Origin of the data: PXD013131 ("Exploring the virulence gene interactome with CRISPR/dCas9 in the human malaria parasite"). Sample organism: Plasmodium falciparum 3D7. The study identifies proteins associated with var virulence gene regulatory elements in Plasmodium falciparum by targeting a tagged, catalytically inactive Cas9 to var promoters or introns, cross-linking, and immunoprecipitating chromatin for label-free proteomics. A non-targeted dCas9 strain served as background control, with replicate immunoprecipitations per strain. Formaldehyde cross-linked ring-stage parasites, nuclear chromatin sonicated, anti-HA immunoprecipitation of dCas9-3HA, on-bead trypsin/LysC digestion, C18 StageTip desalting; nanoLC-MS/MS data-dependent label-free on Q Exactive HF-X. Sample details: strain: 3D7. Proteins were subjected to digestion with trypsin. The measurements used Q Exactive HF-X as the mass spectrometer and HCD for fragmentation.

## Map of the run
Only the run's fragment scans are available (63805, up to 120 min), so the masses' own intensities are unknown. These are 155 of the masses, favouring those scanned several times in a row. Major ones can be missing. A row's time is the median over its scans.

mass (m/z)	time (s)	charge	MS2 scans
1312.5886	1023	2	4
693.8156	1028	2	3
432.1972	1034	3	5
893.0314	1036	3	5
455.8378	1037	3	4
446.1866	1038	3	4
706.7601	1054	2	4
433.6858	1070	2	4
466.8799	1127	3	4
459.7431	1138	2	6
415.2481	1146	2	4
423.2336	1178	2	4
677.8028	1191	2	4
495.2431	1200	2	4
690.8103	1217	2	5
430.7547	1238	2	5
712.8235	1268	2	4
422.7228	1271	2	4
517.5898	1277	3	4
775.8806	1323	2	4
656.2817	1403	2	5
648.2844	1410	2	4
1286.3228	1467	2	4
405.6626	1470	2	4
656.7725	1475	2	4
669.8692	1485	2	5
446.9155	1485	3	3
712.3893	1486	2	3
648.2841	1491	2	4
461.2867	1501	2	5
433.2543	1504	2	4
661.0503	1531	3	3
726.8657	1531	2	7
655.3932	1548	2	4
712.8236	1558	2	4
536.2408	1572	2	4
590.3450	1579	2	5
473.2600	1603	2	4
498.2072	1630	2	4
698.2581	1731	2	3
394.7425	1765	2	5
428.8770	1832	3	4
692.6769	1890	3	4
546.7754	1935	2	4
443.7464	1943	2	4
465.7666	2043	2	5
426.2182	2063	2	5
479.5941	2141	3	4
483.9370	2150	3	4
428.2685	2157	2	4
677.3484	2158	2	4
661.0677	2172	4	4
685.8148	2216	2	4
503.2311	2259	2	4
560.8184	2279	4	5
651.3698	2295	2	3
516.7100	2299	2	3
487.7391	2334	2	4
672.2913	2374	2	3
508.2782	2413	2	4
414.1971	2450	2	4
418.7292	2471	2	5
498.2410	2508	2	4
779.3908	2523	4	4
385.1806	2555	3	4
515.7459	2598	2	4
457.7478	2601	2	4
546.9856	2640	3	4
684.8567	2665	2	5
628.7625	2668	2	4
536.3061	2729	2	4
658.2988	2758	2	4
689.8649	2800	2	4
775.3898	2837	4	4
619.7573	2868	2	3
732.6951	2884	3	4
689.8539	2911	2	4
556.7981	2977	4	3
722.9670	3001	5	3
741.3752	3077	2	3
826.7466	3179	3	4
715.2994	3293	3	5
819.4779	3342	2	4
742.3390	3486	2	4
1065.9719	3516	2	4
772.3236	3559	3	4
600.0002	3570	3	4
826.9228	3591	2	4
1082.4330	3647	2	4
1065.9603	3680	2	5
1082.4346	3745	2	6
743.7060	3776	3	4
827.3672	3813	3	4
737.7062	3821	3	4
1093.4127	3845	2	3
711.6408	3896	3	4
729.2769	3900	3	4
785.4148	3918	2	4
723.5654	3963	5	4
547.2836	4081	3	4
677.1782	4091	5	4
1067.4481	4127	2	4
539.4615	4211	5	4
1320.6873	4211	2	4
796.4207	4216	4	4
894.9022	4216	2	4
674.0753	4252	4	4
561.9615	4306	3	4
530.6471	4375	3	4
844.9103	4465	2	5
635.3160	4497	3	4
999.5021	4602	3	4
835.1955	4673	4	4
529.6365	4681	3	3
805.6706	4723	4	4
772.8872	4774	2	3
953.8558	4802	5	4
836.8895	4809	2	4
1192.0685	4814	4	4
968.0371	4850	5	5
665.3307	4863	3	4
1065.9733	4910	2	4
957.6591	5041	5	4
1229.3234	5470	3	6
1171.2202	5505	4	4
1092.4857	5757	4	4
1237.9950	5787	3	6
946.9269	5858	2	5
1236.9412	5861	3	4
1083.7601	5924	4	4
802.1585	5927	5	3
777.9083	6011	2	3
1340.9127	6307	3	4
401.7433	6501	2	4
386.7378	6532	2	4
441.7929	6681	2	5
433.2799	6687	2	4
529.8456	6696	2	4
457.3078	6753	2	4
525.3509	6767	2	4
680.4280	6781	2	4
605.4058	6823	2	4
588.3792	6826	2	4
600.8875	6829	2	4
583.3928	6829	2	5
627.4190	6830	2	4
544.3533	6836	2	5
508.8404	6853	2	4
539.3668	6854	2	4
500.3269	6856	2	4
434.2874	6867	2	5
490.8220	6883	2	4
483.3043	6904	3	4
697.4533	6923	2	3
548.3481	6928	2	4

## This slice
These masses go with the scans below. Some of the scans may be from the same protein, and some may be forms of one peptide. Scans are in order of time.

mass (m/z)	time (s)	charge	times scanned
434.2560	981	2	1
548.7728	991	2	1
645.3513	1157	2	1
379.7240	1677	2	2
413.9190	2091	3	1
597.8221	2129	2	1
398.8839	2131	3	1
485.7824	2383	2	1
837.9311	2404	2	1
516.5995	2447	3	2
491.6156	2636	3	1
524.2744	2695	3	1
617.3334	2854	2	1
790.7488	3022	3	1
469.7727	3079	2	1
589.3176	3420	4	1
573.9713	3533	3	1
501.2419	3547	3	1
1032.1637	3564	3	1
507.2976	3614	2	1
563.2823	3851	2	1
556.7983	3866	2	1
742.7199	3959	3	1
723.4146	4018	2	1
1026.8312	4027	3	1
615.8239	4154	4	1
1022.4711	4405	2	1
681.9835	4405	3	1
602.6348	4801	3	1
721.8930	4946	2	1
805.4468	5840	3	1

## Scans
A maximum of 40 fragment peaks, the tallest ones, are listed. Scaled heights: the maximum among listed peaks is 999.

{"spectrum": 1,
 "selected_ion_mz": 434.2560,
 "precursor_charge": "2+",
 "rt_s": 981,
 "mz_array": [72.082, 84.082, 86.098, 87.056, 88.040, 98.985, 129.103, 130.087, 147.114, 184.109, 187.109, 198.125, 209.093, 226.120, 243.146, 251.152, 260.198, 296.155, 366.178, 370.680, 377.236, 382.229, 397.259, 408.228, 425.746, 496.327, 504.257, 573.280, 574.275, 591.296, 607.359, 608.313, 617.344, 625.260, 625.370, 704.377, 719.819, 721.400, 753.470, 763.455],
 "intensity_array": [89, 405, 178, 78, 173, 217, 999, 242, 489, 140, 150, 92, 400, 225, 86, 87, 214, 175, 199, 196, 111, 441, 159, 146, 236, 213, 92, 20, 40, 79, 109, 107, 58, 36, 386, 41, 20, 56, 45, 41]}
Sequence: NKEVHLK
Probability: 99%
From: Pyruvate kinase (PF3D7_0626800, C6KTA4)
Annotated peaks: 72.082: immonium V, 84.082: immonium K-NH3, 86.098: immonium L/I, 87.056: a1+, 129.103: y1-H2O+, 130.087: y1-NH3+, 147.114: y1+, 226.120: b2-NH3+, 243.146: b2+, 251.152: int HL, 260.198: y2+, 366.178: int EVH, 377.236: y6++, 397.259: y3+, 425.746: p-NH3++, 496.327: y4+, 591.296: b5-NH3+, 607.359: y5-H2O+, 608.313: b5+, 625.370: y5+, 704.377: b6-NH3+, 721.400: b6+, 753.470: y6+

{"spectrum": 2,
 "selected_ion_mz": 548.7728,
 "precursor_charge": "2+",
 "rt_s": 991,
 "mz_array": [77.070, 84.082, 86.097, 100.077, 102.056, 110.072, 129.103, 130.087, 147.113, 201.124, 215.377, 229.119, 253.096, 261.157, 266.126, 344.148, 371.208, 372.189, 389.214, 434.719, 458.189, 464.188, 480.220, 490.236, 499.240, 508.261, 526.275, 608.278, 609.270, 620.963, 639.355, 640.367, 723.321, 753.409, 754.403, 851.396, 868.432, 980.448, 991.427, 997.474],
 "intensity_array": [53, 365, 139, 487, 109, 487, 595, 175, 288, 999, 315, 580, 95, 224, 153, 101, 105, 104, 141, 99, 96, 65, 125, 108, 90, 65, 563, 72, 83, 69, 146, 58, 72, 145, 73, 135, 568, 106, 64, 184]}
Sequence: VEDNIHQNK
Probability: 99%
From: ethanolamine kinase (PF3D7_1124600, Q8IIB7)
Annotated peaks: 84.082: immonium K-NH3, 86.097: immonium L/I, 102.056: immonium E, 110.072: immonium H, 129.103: y1-H2O+, 130.087: y1-NH3+, 147.113: y1+, 201.124: a2+, 229.119: b2+, 261.157: y2+, 266.126: int HQ, 344.148: b3+, 371.208: y3-H2O+, 372.189: y3-NH3+, 389.214: y3+, 434.719: y7++, 458.189: b4+, 480.220: int DNIH, 490.236: y8-H2O++, 499.240: y8++, 508.261: y4-H2O+, 526.275: y4+, 639.355: y5+, 753.409: y6+, 851.396: y7-NH3+, 868.432: y7+, 980.448: y8-NH3+, 997.474: y8+

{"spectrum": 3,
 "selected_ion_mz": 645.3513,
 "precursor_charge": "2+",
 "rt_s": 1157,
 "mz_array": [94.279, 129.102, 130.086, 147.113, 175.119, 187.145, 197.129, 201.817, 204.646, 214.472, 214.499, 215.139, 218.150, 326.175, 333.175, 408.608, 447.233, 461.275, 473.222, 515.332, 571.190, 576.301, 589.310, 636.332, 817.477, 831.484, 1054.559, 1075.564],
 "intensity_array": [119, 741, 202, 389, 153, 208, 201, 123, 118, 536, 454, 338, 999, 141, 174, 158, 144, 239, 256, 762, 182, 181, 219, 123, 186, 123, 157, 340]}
Sequence: ITEELKDKDAK
Probability: 99%
From: peptidylprolyl isomerase (PF3D7_0812500, Q8IAW1)
Annotated peaks: 129.102: y1-H2O+, 130.086: y1-NH3+, 147.113: y1+, 187.145: a2+, 197.129: b2-H2O+, 215.139: b2+, 218.150: y2+, 326.175: b3-H2O+, 333.175: y3+, 461.275: y4+, 473.222: b4+, 576.301: y5+, 817.477: y7+, 1075.564: y9+

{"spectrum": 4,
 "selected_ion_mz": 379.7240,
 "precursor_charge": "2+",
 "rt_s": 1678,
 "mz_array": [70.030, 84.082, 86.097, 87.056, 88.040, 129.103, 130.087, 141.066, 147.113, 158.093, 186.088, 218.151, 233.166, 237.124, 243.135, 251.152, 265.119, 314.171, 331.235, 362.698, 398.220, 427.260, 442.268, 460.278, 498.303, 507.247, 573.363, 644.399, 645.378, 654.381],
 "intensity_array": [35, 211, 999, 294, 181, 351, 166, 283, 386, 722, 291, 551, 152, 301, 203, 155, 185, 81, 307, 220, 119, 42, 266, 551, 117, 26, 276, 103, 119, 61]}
Sequence: NAIEIAK
Probability: 99%
From: Pyruvate kinase (PF3D7_0626800, C6KTA4)
Annotated peaks: 84.082: immonium K-NH3, 86.097: immonium L/I, 87.056: a1+, 129.103: y1-H2O+, 130.087: y1-NH3+, 147.113: y1+, 158.093: a2+, 186.088: b2+, 218.151: y2+, 243.135: int IE, 314.171: int AIE, 331.235: y3+, 427.260: int AIEI, 442.268: y4-H2O+, 460.278: y4+, 573.363: y5+, 644.399: y6+

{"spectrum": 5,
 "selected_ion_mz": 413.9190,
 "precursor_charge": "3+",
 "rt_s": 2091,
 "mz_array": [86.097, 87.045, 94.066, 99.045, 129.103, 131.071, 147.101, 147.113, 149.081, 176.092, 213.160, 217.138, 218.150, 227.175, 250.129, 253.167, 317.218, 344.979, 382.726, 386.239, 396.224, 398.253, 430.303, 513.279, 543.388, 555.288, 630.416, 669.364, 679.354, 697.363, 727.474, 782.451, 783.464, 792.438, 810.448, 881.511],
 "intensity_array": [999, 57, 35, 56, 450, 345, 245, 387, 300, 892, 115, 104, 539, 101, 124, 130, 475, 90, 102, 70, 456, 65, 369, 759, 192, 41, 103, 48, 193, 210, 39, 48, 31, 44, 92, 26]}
Sequence: LRQDPSLIVAK
Probability: 99%
From: Exported protein 2 (PF3D7_1471100, Q8IKC8)
Annotated peaks: 86.097: immonium L/I, 129.103: y1-H2O+, 147.113: y1+, 213.160: int IV, 218.150: y2+, 227.175: int LI, 253.167: b2-NH3+, 317.218: y3+, 398.253: b3+, 430.303: y4+, 513.279: b4+, 543.388: y5+, 630.416: y6+, 679.354: b6-H2O+, 697.363: b6+, 727.474: y7+, 782.451: a7+, 792.438: b7-H2O+, 810.448: b7+

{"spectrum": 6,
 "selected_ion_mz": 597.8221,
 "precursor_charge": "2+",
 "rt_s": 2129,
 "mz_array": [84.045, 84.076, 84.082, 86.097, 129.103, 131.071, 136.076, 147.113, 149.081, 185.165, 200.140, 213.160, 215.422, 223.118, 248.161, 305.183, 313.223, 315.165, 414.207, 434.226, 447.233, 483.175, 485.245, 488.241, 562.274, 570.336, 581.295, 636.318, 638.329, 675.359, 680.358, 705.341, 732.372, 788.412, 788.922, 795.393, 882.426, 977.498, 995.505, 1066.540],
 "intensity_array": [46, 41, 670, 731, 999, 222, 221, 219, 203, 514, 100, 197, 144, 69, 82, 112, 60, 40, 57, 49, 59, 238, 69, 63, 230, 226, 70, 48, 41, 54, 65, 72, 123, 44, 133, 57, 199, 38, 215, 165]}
Sequence: KAISDVFEGTK
Probability: 99%
From: 60S ribosomal protein L1, putative (PF3D7_1441200, Q8IL58)
Annotated peaks: 84.045: immonium E-H2O, 84.082: immonium K-NH3, 86.097: immonium L/I, 129.103: y1-H2O+, 147.113: y1+, 200.140: b2+, 248.161: y2+, 305.183: y3+, 313.223: b3+, 434.226: y4+, 581.295: y5+, 680.358: y6+, 795.393: y7+, 882.426: y8+, 977.498: y9-H2O+, 995.505: y9+, 1066.540: y10+

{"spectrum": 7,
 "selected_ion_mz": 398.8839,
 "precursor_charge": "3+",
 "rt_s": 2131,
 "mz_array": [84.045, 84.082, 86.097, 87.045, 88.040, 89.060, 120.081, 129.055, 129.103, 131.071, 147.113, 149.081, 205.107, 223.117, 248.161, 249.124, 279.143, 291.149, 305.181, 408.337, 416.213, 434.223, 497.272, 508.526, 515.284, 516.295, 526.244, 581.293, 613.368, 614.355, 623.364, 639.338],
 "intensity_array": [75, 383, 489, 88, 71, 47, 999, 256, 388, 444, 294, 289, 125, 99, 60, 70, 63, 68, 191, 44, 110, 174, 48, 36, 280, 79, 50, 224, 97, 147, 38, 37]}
Same neutral mass as scan 6, in a different charge state and at about the same time. Shared peaks include that scan's y1+, y2+, y3+, y4+ and y5+.
Sequence: KAISDVFEGTK
Probability: 99%
From: 60S ribosomal protein L1, putative (PF3D7_1441200, Q8IL58)
Annotated peaks: 84.045: immonium E-H2O, 84.082: immonium K-NH3, 86.097: immonium L/I, 88.040: immonium D, 120.081: immonium F, 129.103: y1-H2O+, 147.113: y1+, 248.161: y2+, 291.149: y5++, 305.181: y3+, 416.213: y4-H2O+, 434.223: y4+, 497.272: b5-H2O+, 515.284: b5+, 581.293: y5+, 614.355: b6+

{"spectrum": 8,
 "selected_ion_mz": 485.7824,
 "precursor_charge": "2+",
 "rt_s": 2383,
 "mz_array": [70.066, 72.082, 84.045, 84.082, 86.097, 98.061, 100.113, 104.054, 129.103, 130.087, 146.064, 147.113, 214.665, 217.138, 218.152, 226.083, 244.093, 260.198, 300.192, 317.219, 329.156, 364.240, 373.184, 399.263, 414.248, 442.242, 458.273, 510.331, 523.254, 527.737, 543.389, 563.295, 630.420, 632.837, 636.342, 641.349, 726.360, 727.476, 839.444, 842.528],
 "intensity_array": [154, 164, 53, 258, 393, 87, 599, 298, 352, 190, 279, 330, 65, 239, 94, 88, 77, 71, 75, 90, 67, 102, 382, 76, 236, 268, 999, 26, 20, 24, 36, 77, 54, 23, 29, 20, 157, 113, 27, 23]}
Compared with scan 5, the neutral mass is about 269.18 Da lighter. Shared peaks include that scan's y1+, y2+, y3+, y5+, y6+ and y7+. Shifted by that mass: that scan's b4+ to 244.093 (b2+ here).
Sequence: QDPSLIVAK
Probability: 99%
From: Exported protein 2 (PF3D7_1471100, Q8IKC8)
Annotated peaks: 70.066: immonium P, 72.082: immonium V, 84.045: immonium Q-NH3, 84.082: immonium K-NH3, 86.097: immonium L/I, 129.103: y1-H2O+, 130.087: y1-NH3+, 147.113: y1+, 218.152: y2+, 226.083: b2-H2O+, 244.093: b2+, 300.192: y3-NH3+, 317.219: y3+, 364.240: y7++, 510.331: int PSLIV, 523.254: b5-H2O+, 543.389: y5+, 630.420: y6+, 636.342: b6-H2O+, 727.476: y7+

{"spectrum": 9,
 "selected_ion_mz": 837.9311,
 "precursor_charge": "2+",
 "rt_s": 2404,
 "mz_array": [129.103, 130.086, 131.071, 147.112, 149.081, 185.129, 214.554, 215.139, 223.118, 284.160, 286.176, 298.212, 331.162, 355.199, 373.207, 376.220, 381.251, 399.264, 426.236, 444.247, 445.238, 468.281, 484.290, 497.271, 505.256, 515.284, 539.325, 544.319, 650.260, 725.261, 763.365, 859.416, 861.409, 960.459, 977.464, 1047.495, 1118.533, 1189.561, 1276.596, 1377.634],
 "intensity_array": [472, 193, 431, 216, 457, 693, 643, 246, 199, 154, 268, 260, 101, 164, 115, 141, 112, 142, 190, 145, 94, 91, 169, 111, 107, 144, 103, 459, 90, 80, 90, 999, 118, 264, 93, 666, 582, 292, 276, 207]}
Sequence: IALTSAASTPEQETQK
Probability: 99%
From: 4-hydroxy-3-methylbut-2-enyl diphosphate reductase, apicoplast (LytB, Q8I295)
Annotated peaks: 129.103: y1-H2O+, 130.086: y1-NH3+, 147.112: y1+, 185.129: b2+, 215.139: int LT, 286.176: int ALT, 298.212: b3+, 331.162: int TSAA, 373.207: int ALTS, 376.220: y3+, 381.251: b4-H2O+, 399.264: b4+, 468.281: b5-H2O+, 505.256: y4+, 539.325: b6-H2O+, 859.416: y7+, 960.459: y8+, 1047.495: y9+, 1118.533: y10+, 1189.561: y11+, 1276.596: y12+, 1377.634: y13+

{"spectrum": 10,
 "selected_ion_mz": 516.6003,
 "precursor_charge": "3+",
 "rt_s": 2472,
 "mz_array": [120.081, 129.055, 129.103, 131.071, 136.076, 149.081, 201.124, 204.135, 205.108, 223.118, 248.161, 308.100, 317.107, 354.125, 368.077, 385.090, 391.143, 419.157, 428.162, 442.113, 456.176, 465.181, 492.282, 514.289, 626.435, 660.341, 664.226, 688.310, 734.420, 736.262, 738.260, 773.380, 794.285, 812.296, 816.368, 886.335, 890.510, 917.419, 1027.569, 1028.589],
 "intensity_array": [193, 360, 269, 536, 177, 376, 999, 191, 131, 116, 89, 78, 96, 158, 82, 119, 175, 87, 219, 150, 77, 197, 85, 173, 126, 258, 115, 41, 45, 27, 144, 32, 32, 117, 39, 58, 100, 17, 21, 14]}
Sequence: DIYEHGVKNPFTK
Probability: 99%
From: Exported protein 2 (PF3D7_1471100, Q8IKC8)
Annotated peaks: 120.081: immonium F, 129.103: y1-H2O+, 136.076: immonium Y, 201.124: a2+, 248.161: y2+, 492.282: y4+, 514.289: y9++, 660.341: y11++, 734.420: y6+, 890.510: y8+, 1027.569: y9+

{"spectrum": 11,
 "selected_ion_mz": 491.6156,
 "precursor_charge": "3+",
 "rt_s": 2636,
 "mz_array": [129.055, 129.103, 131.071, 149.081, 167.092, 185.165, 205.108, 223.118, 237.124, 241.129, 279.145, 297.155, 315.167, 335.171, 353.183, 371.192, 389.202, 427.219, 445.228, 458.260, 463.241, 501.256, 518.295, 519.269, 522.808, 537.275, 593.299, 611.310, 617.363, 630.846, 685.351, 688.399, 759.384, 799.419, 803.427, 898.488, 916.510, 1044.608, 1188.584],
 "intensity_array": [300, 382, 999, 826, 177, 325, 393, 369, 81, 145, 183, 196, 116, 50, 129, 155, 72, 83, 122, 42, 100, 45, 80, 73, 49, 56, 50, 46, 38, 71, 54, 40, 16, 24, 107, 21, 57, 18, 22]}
Sequence: VITDKLDAVGNVTK
Probability: 90%
From: H(+)-exporting diphosphatase (PF3D7_1235200, Q8I570)
Annotated peaks: 129.103: y1-H2O+, 185.165: a2+, 518.295: y5+, 522.808: y10++, 617.363: y6+, 630.846: y12++, 688.399: y7+, 803.427: y8+, 916.510: y9+, 1044.608: y10+

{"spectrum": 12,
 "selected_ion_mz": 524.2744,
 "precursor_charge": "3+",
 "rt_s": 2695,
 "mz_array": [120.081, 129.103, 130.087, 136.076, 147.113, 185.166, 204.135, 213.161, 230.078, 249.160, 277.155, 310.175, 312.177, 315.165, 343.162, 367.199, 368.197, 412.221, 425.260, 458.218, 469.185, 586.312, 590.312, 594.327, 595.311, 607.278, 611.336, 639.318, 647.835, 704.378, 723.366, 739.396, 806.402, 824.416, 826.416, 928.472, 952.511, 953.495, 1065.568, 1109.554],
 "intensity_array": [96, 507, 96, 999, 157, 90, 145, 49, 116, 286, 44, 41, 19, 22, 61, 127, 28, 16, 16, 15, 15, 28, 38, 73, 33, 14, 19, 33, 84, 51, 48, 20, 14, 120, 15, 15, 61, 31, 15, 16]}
Sequence: YLDNLKTEGGIYGK
Probability: 99%
From: Fumarate hydratase (PF3D7_0927300, Q8I2N6)
Annotated peaks: 129.103: y1-H2O+, 130.087: y1-NH3+, 136.076: immonium Y, 147.113: y1+, 204.135: y2+, 230.078: int DN, 249.160: a2+, 277.155: b2+, 343.162: int LDN, 367.199: y3+, 594.327: y6+, 639.318: y12-NH3++, 647.835: y12++, 704.378: y13++, 723.366: y7+, 806.402: y8-H2O+, 824.416: y8+, 952.511: y9+

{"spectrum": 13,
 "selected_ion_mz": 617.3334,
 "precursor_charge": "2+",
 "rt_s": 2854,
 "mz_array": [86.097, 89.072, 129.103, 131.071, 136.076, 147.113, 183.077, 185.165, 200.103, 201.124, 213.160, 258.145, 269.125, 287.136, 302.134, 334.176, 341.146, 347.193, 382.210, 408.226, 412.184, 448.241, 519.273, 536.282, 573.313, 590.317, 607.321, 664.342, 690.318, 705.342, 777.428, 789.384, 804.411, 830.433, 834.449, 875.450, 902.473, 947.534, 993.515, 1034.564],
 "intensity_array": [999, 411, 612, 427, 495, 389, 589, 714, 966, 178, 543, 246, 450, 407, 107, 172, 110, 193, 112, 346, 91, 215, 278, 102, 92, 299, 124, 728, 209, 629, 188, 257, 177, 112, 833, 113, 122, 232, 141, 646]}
Sequence: AQSLGIGAQFGGK
Probability: 99%
From: Fumarate hydratase (PF3D7_0927300, Q8I2N6)
Annotated peaks: 86.097: immonium L/I, 129.103: y1-H2O+, 147.113: y1+, 183.077: b2-NH3+, 200.103: b2+, 201.124: int SL, 258.145: int SLG, 269.125: b3-H2O+, 287.136: b3+, 382.210: b4-H2O+, 408.226: y4+, 536.282: y5+, 607.321: y6+, 664.342: y7+, 777.428: y8+, 834.449: y9+, 947.534: y10+, 1034.564: y11+

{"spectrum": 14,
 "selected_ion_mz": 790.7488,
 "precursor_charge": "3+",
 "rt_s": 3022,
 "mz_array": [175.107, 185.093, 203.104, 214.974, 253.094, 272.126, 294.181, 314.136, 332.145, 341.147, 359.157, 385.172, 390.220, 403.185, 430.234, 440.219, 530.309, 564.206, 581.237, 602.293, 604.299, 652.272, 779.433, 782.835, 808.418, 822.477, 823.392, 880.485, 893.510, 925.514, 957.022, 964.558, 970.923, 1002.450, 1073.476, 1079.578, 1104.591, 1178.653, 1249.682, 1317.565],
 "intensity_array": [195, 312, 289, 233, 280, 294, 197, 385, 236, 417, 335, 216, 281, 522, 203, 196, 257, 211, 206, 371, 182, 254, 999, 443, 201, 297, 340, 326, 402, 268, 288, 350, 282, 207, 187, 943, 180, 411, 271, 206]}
Sequence: VGDSVIAIHGIKEEVSGGTNLM[Oxidation]K
Probability: 60%
From: Pyruvate kinase (PF3D7_0626800, C6KTA4), if the peptide is right
Annotated peaks: 272.126: b3+, 341.147: b4-H2O+, 359.157: b4+, 440.219: b5-H2O+, 808.418: y15++, 823.392: y8+, 957.022: y18++

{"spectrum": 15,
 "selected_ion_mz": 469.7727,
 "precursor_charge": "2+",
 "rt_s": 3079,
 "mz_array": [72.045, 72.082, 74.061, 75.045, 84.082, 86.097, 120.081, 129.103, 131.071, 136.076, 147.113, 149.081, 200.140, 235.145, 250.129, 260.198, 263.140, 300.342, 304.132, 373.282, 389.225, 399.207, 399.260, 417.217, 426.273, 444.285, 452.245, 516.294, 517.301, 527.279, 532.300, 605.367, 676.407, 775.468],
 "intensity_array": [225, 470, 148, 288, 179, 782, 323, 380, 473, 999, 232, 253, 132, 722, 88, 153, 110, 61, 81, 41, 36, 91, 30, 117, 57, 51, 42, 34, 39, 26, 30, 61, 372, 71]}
Sequence: YVAMTLIK
Probability: 99%
From: Fumarate hydratase (PF3D7_0927300, Q8I2N6)
Annotated peaks: 72.082: immonium V, 74.061: immonium T, 84.082: immonium K-NH3, 86.097: immonium L/I, 129.103: y1-H2O+, 136.076: immonium Y, 147.113: y1+, 235.145: a2+, 260.198: y2+, 263.140: b2+, 304.132: int AMT, 373.282: y3+, 417.217: int AMTL, 605.367: y5+, 676.407: y6+

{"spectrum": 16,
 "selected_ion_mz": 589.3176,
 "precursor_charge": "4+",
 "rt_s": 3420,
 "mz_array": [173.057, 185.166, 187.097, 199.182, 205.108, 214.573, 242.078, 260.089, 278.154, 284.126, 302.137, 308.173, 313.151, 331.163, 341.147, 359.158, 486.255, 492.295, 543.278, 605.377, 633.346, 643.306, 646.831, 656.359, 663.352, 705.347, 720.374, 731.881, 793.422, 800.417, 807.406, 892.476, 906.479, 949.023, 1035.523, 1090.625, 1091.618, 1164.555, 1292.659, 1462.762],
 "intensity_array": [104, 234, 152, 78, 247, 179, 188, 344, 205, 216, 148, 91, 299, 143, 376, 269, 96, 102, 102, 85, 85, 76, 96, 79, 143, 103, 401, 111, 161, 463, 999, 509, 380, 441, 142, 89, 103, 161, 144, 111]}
Sequence: VGDSVIAIHGIKEEVSGGTNLMK
Probability: 99%
From: Pyruvate kinase (PF3D7_0626800, C6KTA4)
Annotated peaks: 173.057: int GD, 242.078: int GDS-H2O, 260.089: int GDS, 278.154: y2+, 284.126: int DSV-H2O, 302.137: int DSV, 308.173: int IHG, 331.163: a4+, 341.147: b4-H2O+, 359.158: b4+, 486.255: int KEEV, 646.831: y12++, 663.352: y6+, 720.374: y7+, 731.881: y14++, 800.417: y15++, 807.406: y8+, 906.479: y9+, 949.023: y18++, 1035.523: y10+, 1164.555: y11+, 1292.659: y12+, 1462.762: y14+

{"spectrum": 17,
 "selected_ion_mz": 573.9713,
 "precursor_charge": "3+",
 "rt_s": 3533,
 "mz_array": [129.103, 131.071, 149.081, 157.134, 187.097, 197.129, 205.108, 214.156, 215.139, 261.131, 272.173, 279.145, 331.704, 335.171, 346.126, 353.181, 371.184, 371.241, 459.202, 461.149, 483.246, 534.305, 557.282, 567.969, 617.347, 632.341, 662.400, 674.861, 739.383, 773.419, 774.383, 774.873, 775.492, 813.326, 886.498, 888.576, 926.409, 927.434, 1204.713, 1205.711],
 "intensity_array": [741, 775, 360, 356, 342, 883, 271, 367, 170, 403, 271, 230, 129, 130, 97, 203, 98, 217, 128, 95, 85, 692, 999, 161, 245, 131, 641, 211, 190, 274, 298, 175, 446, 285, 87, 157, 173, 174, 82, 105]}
Sequence: QIEDSEEIIKYVPR as its M+1 isotope
Probability: 99%
From: Inner membrane complex protein 1c, putative (PF3D7_1003600, Q8IK01)
Annotated peaks: 214.156: a2+, 272.173: y2+, 331.704: y5++, 346.126: int SEE, 353.181: b3-H2O+, 371.241: y3+, 534.305: y4+, 567.969: p-NH3+++, 617.347: y10++, 662.400: y5+, 674.861: y11++, 739.383: y12++, 775.492: y6+, 813.326: b7-H2O+, 888.576: y7+, 926.409: b8-H2O+

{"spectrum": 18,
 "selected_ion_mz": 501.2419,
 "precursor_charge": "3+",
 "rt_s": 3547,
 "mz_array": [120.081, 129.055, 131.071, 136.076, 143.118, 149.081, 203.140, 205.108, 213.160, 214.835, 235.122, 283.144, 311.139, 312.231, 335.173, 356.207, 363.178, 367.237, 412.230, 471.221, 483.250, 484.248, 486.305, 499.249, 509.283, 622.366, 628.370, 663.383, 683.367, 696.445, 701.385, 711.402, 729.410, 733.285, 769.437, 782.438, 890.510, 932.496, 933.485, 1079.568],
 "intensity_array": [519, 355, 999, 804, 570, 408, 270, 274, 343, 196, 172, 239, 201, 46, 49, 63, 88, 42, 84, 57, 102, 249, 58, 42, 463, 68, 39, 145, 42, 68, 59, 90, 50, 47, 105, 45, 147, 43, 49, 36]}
Sequence: SGDYFYFIPHQK
Probability: 99%
From: ER membrane protein complex subunit 4 (PF3D7_1435400, Q8ILB0)
Annotated peaks: 120.081: immonium F, 136.076: immonium Y, 363.178: int PHQ, 412.230: y3+, 509.283: y4+, 622.366: y5+, 733.285: b6+, 769.437: y6+, 932.496: y7+, 1079.568: y8+

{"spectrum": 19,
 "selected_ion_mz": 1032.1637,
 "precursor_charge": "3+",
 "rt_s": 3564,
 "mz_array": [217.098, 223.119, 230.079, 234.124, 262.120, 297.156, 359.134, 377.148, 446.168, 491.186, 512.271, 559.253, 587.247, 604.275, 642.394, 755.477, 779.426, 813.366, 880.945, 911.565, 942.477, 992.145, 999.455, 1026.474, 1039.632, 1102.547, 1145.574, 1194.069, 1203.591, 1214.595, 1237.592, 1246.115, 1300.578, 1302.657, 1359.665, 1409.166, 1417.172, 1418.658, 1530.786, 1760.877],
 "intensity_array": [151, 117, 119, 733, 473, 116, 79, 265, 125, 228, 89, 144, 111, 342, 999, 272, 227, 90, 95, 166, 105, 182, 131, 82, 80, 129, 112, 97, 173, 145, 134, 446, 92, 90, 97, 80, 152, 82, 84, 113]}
Sequence: NFDNLSNSNSQITEM[Oxidation]TNEQGVIPLREK
Probability: 90%
From: ethanolamine kinase (PF3D7_1124600, Q8IIB7)
Annotated peaks: 230.079: int DN, 234.124: a2+, 262.120: b2+, 359.134: b3-H2O+, 377.148: b3+, 491.186: b4+, 587.247: b5-NH3+, 604.275: b5+, 642.394: y5+, 755.477: y6+, 880.945: y15++, 911.565: y8+, 1026.474: p-NH3+++, 1039.632: y9+, 1145.574: y20++, 1194.069: y21-NH3++, 1237.592: y22-NH3++, 1246.115: y22++, 1302.657: y23++, 1359.665: y24++, 1417.172: y25++, 1530.786: y13+, 1760.877: y15+

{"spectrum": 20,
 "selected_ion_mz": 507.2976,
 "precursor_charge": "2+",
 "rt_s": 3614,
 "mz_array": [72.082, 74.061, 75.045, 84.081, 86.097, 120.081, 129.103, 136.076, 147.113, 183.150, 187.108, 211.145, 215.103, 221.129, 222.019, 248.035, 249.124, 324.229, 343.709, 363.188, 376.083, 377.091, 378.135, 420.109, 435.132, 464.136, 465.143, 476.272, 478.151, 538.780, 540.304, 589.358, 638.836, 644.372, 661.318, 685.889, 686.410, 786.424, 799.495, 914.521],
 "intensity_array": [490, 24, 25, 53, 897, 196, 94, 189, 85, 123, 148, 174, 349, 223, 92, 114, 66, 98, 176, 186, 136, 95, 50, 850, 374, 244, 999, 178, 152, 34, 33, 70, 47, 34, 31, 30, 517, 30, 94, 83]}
Sequence: VDLPIISEK
Probability: 99%
From: Pyruvate kinase (PF3D7_0626800, C6KTA4)
Annotated peaks: 72.082: immonium V, 84.081: immonium K-NH3, 86.097: immonium L/I, 129.103: y1-H2O+, 147.113: y1+, 183.150: int LP-CO, 187.108: a2+, 211.145: int LP, 215.103: b2+, 324.229: int LPI, 343.709: y6++, 363.188: y3+, 476.272: y4+, 540.304: int PIISE, 589.358: y5+, 686.410: y6+, 799.495: y7+, 914.521: y8+

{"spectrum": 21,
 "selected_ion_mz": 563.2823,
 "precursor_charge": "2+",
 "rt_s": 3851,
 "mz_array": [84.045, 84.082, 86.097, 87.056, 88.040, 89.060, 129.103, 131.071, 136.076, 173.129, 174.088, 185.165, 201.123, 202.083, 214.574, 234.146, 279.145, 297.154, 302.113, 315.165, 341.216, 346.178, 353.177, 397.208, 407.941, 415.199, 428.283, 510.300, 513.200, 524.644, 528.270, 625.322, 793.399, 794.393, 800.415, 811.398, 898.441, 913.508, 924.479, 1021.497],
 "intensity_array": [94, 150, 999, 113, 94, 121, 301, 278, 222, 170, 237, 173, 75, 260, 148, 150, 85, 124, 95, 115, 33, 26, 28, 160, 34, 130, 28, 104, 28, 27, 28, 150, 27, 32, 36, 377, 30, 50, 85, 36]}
Sequence: NSIWDIYSK
Probability: 99%
From: Uncharacterized protein (PF3D7_1332200, A0A5K1K8U2)
Annotated peaks: 84.082: immonium K-NH3, 86.097: immonium L/I, 87.056: a1+, 88.040: immonium D, 129.103: y1-H2O+, 136.076: immonium Y, 173.129: int SI-CO, 174.088: a2+, 201.123: int SI, 202.083: b2+, 234.146: y2+, 297.154: b3-H2O+, 302.113: int WD, 315.165: b3+, 397.208: y3+, 415.199: int IWD, 510.300: y4+, 625.322: y5+, 793.399: y6-H2O+, 811.398: y6+, 924.479: y7+

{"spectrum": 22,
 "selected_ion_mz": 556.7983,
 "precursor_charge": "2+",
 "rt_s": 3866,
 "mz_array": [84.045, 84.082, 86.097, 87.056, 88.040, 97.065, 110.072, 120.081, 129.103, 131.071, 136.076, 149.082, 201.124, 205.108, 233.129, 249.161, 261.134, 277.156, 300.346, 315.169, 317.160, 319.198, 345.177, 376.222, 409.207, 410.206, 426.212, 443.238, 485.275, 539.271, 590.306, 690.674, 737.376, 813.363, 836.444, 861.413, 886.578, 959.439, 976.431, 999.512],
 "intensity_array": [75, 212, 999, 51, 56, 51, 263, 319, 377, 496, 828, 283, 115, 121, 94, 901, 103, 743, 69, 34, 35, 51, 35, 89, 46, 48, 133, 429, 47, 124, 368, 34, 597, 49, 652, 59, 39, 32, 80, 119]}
Sequence: IYVFFPNGR
Probability: 99%
From: ethanolamine kinase (PF3D7_1124600, Q8IIB7)
Annotated peaks: 86.097: immonium L/I, 87.056: immonium N, 120.081: immonium F, 136.076: immonium Y, 249.161: a2+, 277.156: b2+, 376.222: b3+, 410.206: int YVF, 426.212: y4-NH3+, 443.238: y4+, 590.306: y5+, 737.376: y6+, 836.444: y7+, 999.512: y8+

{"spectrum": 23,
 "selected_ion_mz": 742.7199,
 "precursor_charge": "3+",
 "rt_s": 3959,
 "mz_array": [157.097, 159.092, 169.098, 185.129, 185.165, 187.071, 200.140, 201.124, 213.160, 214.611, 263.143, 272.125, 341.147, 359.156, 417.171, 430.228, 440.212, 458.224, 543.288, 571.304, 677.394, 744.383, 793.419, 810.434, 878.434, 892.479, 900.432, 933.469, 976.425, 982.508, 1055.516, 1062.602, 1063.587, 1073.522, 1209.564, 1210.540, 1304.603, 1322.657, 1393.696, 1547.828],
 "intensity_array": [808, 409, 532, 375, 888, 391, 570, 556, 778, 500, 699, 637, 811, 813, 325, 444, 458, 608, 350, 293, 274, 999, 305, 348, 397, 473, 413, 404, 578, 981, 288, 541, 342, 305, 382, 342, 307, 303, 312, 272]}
Sequence: VGDSVIAIHGIKEEVSGGTNLM
Probability: 90%
From: Pyruvate kinase (PF3D7_0626800, C6KTA4)
Annotated peaks: 157.097: b2+, 263.143: y2+, 272.125: b3+, 341.147: b4-H2O+, 359.156: b4+, 430.228: a5+, 440.212: b5-H2O+, 458.224: b5+, 571.304: b6+, 892.479: b9+, 982.508: b20++, 1055.516: y21-NH3++, 1062.602: b11+, 1547.828: b15+

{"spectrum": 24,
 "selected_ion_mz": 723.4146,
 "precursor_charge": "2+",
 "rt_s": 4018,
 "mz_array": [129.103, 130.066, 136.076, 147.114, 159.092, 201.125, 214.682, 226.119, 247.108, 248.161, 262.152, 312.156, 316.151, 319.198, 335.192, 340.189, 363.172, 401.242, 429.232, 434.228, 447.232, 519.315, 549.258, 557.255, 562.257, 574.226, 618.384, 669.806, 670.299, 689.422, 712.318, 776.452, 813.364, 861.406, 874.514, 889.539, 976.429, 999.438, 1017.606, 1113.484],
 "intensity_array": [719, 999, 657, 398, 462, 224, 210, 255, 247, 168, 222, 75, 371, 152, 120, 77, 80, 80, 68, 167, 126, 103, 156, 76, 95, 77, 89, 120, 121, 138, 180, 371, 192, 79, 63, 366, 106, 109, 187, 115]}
Sequence: LSDLQLSAVALTSK
Probability: 98%
From: Small subunit rRNA processing factor, putative (PF3D7_1225500, Q8I5G2)
Annotated peaks: 129.103: y1-H2O+, 147.114: y1+, 201.125: b2+, 316.151: b3+, 335.192: y3+, 401.242: a4+, 429.232: b4+, 519.315: y5+, 618.384: y6+, 689.422: y7+, 776.452: y8+, 889.539: y9+, 1017.606: y10+

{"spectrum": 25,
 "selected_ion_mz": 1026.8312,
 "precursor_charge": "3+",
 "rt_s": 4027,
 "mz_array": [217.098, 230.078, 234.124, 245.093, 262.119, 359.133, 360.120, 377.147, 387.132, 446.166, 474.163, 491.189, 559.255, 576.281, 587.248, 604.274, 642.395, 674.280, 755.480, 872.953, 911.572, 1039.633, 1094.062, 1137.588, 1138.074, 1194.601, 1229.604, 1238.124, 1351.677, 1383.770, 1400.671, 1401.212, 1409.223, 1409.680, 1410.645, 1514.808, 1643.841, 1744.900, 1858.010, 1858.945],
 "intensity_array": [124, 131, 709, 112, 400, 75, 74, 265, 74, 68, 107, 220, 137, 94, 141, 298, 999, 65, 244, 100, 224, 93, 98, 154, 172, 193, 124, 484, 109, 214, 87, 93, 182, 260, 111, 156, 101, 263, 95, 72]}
Against scan 19, this peptide measures about 16.00 Da lighter. Recurring here: scan 19's b2+, b3+, b4+, b5+, y5+, y6+, y8+ and y9+. Moved by the same mass, divided by the ion's charge: scan 19's y13+ to 1514.808, y15+ to 1744.900, y15++ to 872.953, y20++ to 1137.588, y22++ to 1238.124.
Sequence: NFDNLSNSNSQITEMTNEQGVIPLREK
Probability: 99%
From: ethanolamine kinase (PF3D7_1124600, Q8IIB7)
Annotated peaks: 230.078: int DN, 234.124: a2+, 245.093: b2-NH3+, 262.119: b2+, 359.133: b3-H2O+, 360.120: b3-NH3+, 377.147: b3+, 474.163: b4-NH3+, 491.189: b4+, 576.281: a5+, 587.248: b5-NH3+, 604.274: b5+, 642.395: y5+, 674.280: b6-NH3+, 755.480: y6+, 872.953: y15++, 911.572: y8+, 1039.633: y9+, 1094.062: y19++, 1137.588: y20++, 1194.601: y21++, 1229.604: y22-NH3++, 1238.124: y22++, 1351.677: y24++, 1383.770: y12+, 1400.671: y25-NH3++, 1514.808: y13+, 1643.841: y14+, 1744.900: y15+, 1858.010: y16+

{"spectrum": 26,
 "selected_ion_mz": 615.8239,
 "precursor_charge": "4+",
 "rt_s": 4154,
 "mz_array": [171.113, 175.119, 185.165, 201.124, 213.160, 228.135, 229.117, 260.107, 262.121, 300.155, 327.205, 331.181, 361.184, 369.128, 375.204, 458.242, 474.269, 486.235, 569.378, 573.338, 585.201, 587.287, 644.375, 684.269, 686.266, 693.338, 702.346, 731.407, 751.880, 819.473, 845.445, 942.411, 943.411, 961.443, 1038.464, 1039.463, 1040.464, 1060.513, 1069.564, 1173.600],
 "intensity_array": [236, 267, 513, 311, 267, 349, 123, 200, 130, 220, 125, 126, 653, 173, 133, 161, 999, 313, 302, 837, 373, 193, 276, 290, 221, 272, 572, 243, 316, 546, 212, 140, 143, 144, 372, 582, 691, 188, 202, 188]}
Sequence: VLETHEDHVITEVLNSAVIGER
Probability: 99%
From: Pyruvate kinase (PF3D7_0626800, C6KTA4)
Annotated peaks: 171.113: int AV, 175.119: y1+, 185.165: a2+, 201.124: int EV-CO, 213.160: b2+, 228.135: int LN, 229.117: int EV, 300.155: int IGE, 327.205: int VLN, 361.184: y3+, 474.269: y4+, 573.338: y5+, 644.375: y6+, 693.338: b12-H2O++, 702.346: b12++, 731.407: y7+, 751.880: b13++, 845.445: y8+, 961.443: b8+, 1060.513: b9+, 1173.600: b10+

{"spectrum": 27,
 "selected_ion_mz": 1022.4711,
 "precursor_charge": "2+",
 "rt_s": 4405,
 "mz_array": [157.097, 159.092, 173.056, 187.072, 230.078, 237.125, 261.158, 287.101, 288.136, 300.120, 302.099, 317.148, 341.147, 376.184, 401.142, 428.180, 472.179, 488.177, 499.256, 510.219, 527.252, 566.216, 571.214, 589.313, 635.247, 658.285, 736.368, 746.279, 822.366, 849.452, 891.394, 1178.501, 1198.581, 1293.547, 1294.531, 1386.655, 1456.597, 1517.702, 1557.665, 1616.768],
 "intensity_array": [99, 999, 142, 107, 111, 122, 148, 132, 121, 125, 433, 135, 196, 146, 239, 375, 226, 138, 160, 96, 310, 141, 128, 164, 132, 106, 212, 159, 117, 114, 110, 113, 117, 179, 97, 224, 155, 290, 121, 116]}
Sequence: SPDQVMSTGEYIFNVDNK
Probability: 99%
From: Uncharacterized protein (PF3D7_1332200, A0A5K1K8U2)
Annotated peaks: 157.097: a2+, 261.158: y2+, 300.120: b3+, 341.147: int PDQ, 376.184: y3+, 428.180: b4+, 499.256: a5+, 510.219: b5-NH3+, 527.252: b5+, 658.285: b6+, 736.368: y6+, 849.452: y7+, 1198.581: y10+, 1386.655: y12+, 1517.702: y13+, 1616.768: y14+

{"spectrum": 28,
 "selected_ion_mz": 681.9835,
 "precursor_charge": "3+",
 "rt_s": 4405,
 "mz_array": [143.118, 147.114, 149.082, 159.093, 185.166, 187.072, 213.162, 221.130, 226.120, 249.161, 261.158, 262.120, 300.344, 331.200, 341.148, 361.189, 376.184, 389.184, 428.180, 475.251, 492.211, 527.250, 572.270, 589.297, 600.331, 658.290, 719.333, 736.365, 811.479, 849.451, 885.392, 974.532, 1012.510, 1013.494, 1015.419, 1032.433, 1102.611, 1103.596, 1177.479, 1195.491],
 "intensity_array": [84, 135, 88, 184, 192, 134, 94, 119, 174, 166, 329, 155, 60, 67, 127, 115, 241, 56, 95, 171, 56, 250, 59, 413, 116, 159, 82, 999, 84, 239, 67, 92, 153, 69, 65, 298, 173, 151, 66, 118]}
The same neutral mass as scan 27, at another charge and at about the same time. Recurring here: scan 27's b4+, b5+, b6+, y2+, y3+, y6+ and y7+.
Sequence: SPDQVMSTGEYIFNVDNK
Probability: 99%
From: Uncharacterized protein (PF3D7_1332200, A0A5K1K8U2)
Annotated peaks: 147.114: y1+, 187.072: int GE, 261.158: y2+, 262.120: int FN, 341.148: int PDQ, 361.189: int FNV, 376.184: y3+, 428.180: b4+, 475.251: y4+, 527.250: b5+, 572.270: y5-NH3+, 589.297: y5+, 658.290: b6+, 719.333: y6-NH3+, 736.365: y6+, 849.451: y7+, 885.392: b9-H2O+, 1012.510: y8+, 1015.419: b10-NH3+, 1032.433: b10+, 1177.479: b11-H2O+, 1195.491: b11+

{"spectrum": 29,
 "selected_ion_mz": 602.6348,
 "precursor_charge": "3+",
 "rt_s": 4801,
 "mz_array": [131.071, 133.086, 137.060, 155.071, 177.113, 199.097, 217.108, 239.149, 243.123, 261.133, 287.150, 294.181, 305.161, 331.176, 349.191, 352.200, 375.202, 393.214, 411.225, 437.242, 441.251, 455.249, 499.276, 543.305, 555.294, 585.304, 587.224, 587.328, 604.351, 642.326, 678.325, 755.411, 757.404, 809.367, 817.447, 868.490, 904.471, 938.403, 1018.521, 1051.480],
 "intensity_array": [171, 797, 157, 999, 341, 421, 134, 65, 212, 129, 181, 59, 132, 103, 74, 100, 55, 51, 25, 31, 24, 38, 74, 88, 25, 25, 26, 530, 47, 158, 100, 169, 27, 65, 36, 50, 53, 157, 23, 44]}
Sequence: TLHPNDMEILSNFFK
Probability: 99%
From: HotDog ACOT-type domain-containing protein (PF3D7_0217900, O96259)
Annotated peaks: 294.181: y2+, 352.200: b3+, 441.251: y3+, 499.276: y8++, 555.294: y4+, 642.326: y5+, 678.325: b6+, 755.411: y6+, 809.367: b7+, 868.490: y7+, 938.403: b8+, 1051.480: b9+

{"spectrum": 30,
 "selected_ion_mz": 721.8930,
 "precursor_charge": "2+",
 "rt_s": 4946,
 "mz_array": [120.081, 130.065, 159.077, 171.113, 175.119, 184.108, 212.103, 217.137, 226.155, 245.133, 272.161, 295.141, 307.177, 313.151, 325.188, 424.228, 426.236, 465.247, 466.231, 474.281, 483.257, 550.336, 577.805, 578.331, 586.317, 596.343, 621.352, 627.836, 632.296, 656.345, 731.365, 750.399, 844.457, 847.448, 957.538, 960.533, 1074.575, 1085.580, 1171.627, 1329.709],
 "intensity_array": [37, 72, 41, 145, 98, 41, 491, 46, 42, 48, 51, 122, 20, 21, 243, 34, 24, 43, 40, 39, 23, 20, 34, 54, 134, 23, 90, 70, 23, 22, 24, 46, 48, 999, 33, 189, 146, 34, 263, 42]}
Sequence: IGTPNLPEFWLR
Probability: 99%
From: Nucleosome assembly protein (PF3D7_1203700, Q8I608)
Annotated peaks: 120.081: immonium F, 159.077: int GT, 171.113: b2+, 175.119: y1+, 184.108: int PN-CO, 212.103: int PN, 272.161: b3+, 295.141: int TPN-H2O, 313.151: int TPN, 325.188: int PNL, 424.228: y6++, 426.236: int TPNL, 465.247: b5-H2O+, 466.231: b5-NH3+, 474.281: y3+, 483.257: b5+, 577.805: y9-NH3++, 578.331: b6-H2O+, 586.317: y9++, 596.343: b6+, 621.352: y4+, 627.836: y10-H2O++, 656.345: y11-H2O++, 750.399: y5+, 847.448: y6+, 960.533: y7+, 1074.575: y8+, 1171.627: y9+

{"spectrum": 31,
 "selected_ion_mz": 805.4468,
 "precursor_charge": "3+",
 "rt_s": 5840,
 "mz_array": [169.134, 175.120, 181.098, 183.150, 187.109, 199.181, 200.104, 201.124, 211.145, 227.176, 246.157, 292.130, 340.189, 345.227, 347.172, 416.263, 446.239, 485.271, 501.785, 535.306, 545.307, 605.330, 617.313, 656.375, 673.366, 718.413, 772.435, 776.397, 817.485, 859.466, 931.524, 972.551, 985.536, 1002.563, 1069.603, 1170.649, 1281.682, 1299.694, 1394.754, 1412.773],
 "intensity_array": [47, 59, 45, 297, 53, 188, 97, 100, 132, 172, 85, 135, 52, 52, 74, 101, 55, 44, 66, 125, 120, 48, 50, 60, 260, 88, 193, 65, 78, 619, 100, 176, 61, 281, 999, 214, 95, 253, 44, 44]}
Sequence: LLYQSLVNAIETPISVQEAVAR
Probability: 99%
From: Pyruvate kinase (PF3D7_0626800, C6KTA4)
Annotated peaks: 175.120: y1+, 183.150: int PI-CO, 187.109: int SV, 199.181: a2+, 201.124: int SL, 211.145: int PI, 227.176: b2+, 246.157: y2+, 292.130: int YQ, 345.227: y3+, 416.263: y4+, 535.306: y10++, 545.307: y5+, 605.330: b5+, 673.366: y6+, 718.413: b6+, 772.435: y7+, 817.485: b7+, 859.466: y8+, 931.524: b8+, 972.551: y9+, 985.536: b9-NH3+, 1002.563: b9+, 1069.603: y10+, 1170.649: y11+, 1281.682: y12-H2O+, 1299.694: y12+, 1412.773: y13+

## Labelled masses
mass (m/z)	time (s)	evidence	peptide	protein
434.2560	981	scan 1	NKEVHLK	Pyruvate kinase (C6KTA4)
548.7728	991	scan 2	VEDNIHQNK	ethanolamine kinase (Q8IIB7)
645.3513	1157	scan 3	ITEELKDKDAK	peptidylprolyl isomerase (Q8IAW1)
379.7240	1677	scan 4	NAIEIAK	Pyruvate kinase (C6KTA4)
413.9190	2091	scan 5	LRQDPSLIVAK	Exported protein 2 (Q8IKC8)
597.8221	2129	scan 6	KAISDVFEGTK	60S ribosomal protein L1, putative (Q8IL58)
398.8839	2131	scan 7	KAISDVFEGTK	60S ribosomal protein L1, putative (Q8IL58)
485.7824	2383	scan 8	QDPSLIVAK	Exported protein 2 (Q8IKC8)
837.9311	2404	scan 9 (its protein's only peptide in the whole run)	IALTSAASTPEQETQK	LytB (rests on one peptide)
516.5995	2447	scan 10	DIYEHGVKNPFTK	Exported protein 2 (Q8IKC8)
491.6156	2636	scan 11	VITDKLDAVGNVTK	H(+)-exporting diphosphatase (Q8I570)
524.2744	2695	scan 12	YLDNLKTEGGIYGK	Fumarate hydratase (Q8I2N6)
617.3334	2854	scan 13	AQSLGIGAQFGGK	Fumarate hydratase (Q8I2N6)
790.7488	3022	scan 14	VGDSVIAIHGIKEEVSGGTNLM[Oxidation]K (uncertain)	Pyruvate kinase (C6KTA4), if the peptide is right
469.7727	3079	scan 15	YVAMTLIK	Fumarate hydratase (Q8I2N6)
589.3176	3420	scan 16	VGDSVIAIHGIKEEVSGGTNLMK	Pyruvate kinase (C6KTA4)
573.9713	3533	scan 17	QIEDSEEIIKYVPR as its M+1 isotope	Inner membrane complex protein 1c, putative (Q8IK01)
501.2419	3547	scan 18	SGDYFYFIPHQK	ER membrane protein complex subunit 4 (Q8ILB0)
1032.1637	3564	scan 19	NFDNLSNSNSQITEM[Oxidation]TNEQGVIPLREK	ethanolamine kinase (Q8IIB7)
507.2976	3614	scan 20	VDLPIISEK	Pyruvate kinase (C6KTA4)
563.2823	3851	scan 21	NSIWDIYSK	Uncharacterized protein (A0A5K1K8U2)
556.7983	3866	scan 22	IYVFFPNGR	ethanolamine kinase (Q8IIB7)
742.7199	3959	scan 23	VGDSVIAIHGIKEEVSGGTNLM	Pyruvate kinase (C6KTA4)
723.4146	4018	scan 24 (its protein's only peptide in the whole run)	LSDLQLSAVALTSK	Small subunit rRNA processing factor, putative (Q8I5G2) (rests on one peptide)
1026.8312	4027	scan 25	NFDNLSNSNSQITEMTNEQGVIPLREK	ethanolamine kinase (Q8IIB7)
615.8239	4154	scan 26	VLETHEDHVITEVLNSAVIGER	Pyruvate kinase (C6KTA4)
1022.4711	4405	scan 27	SPDQVMSTGEYIFNVDNK	Uncharacterized protein (A0A5K1K8U2)
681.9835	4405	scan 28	SPDQVMSTGEYIFNVDNK	Uncharacterized protein (A0A5K1K8U2)
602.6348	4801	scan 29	TLHPNDMEILSNFFK	HotDog ACOT-type domain-containing protein (O96259)
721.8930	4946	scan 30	IGTPNLPEFWLR	Nucleosome assembly protein (Q8I608)
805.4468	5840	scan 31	LLYQSLVNAIETPISVQEAVAR	Pyruvate kinase (C6KTA4)

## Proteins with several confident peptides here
- Scans 1, 4, 16, 20, 23, 26 and 31: 7 peptides of Pyruvate kinase (PF3D7_0626800, C6KTA4). These scans cover residues 115-121, 169-190, 200-208, 378-399, 471-477 and 484-506 of its 511 residues. Scan 14 may belong here too.
- Scans 2, 19, 22 and 25: 3 peptides of ethanolamine kinase (PF3D7_1124600, Q8IIB7). These scans cover residues 28-54, 126-134 and 169-177 of its 423 residues.
- Scans 5, 8 and 10: 3 peptides of Exported protein 2 (PF3D7_1471100, Q8IKC8). These scans cover residues 51-63 and 148-158 of its 287 residues.
- Scans 12, 13 and 15: 3 peptides of Fumarate hydratase (PF3D7_0927300, Q8I2N6). These scans cover residues 168-175, 390-403 and 418-430 of its 681 residues.
- Scans 21, 27 and 28: 2 peptides of Uncharacterized protein (PF3D7_1332200, A0A5K1K8U2). These scans cover residues 367-384 and 430-438 of its 1001 residues.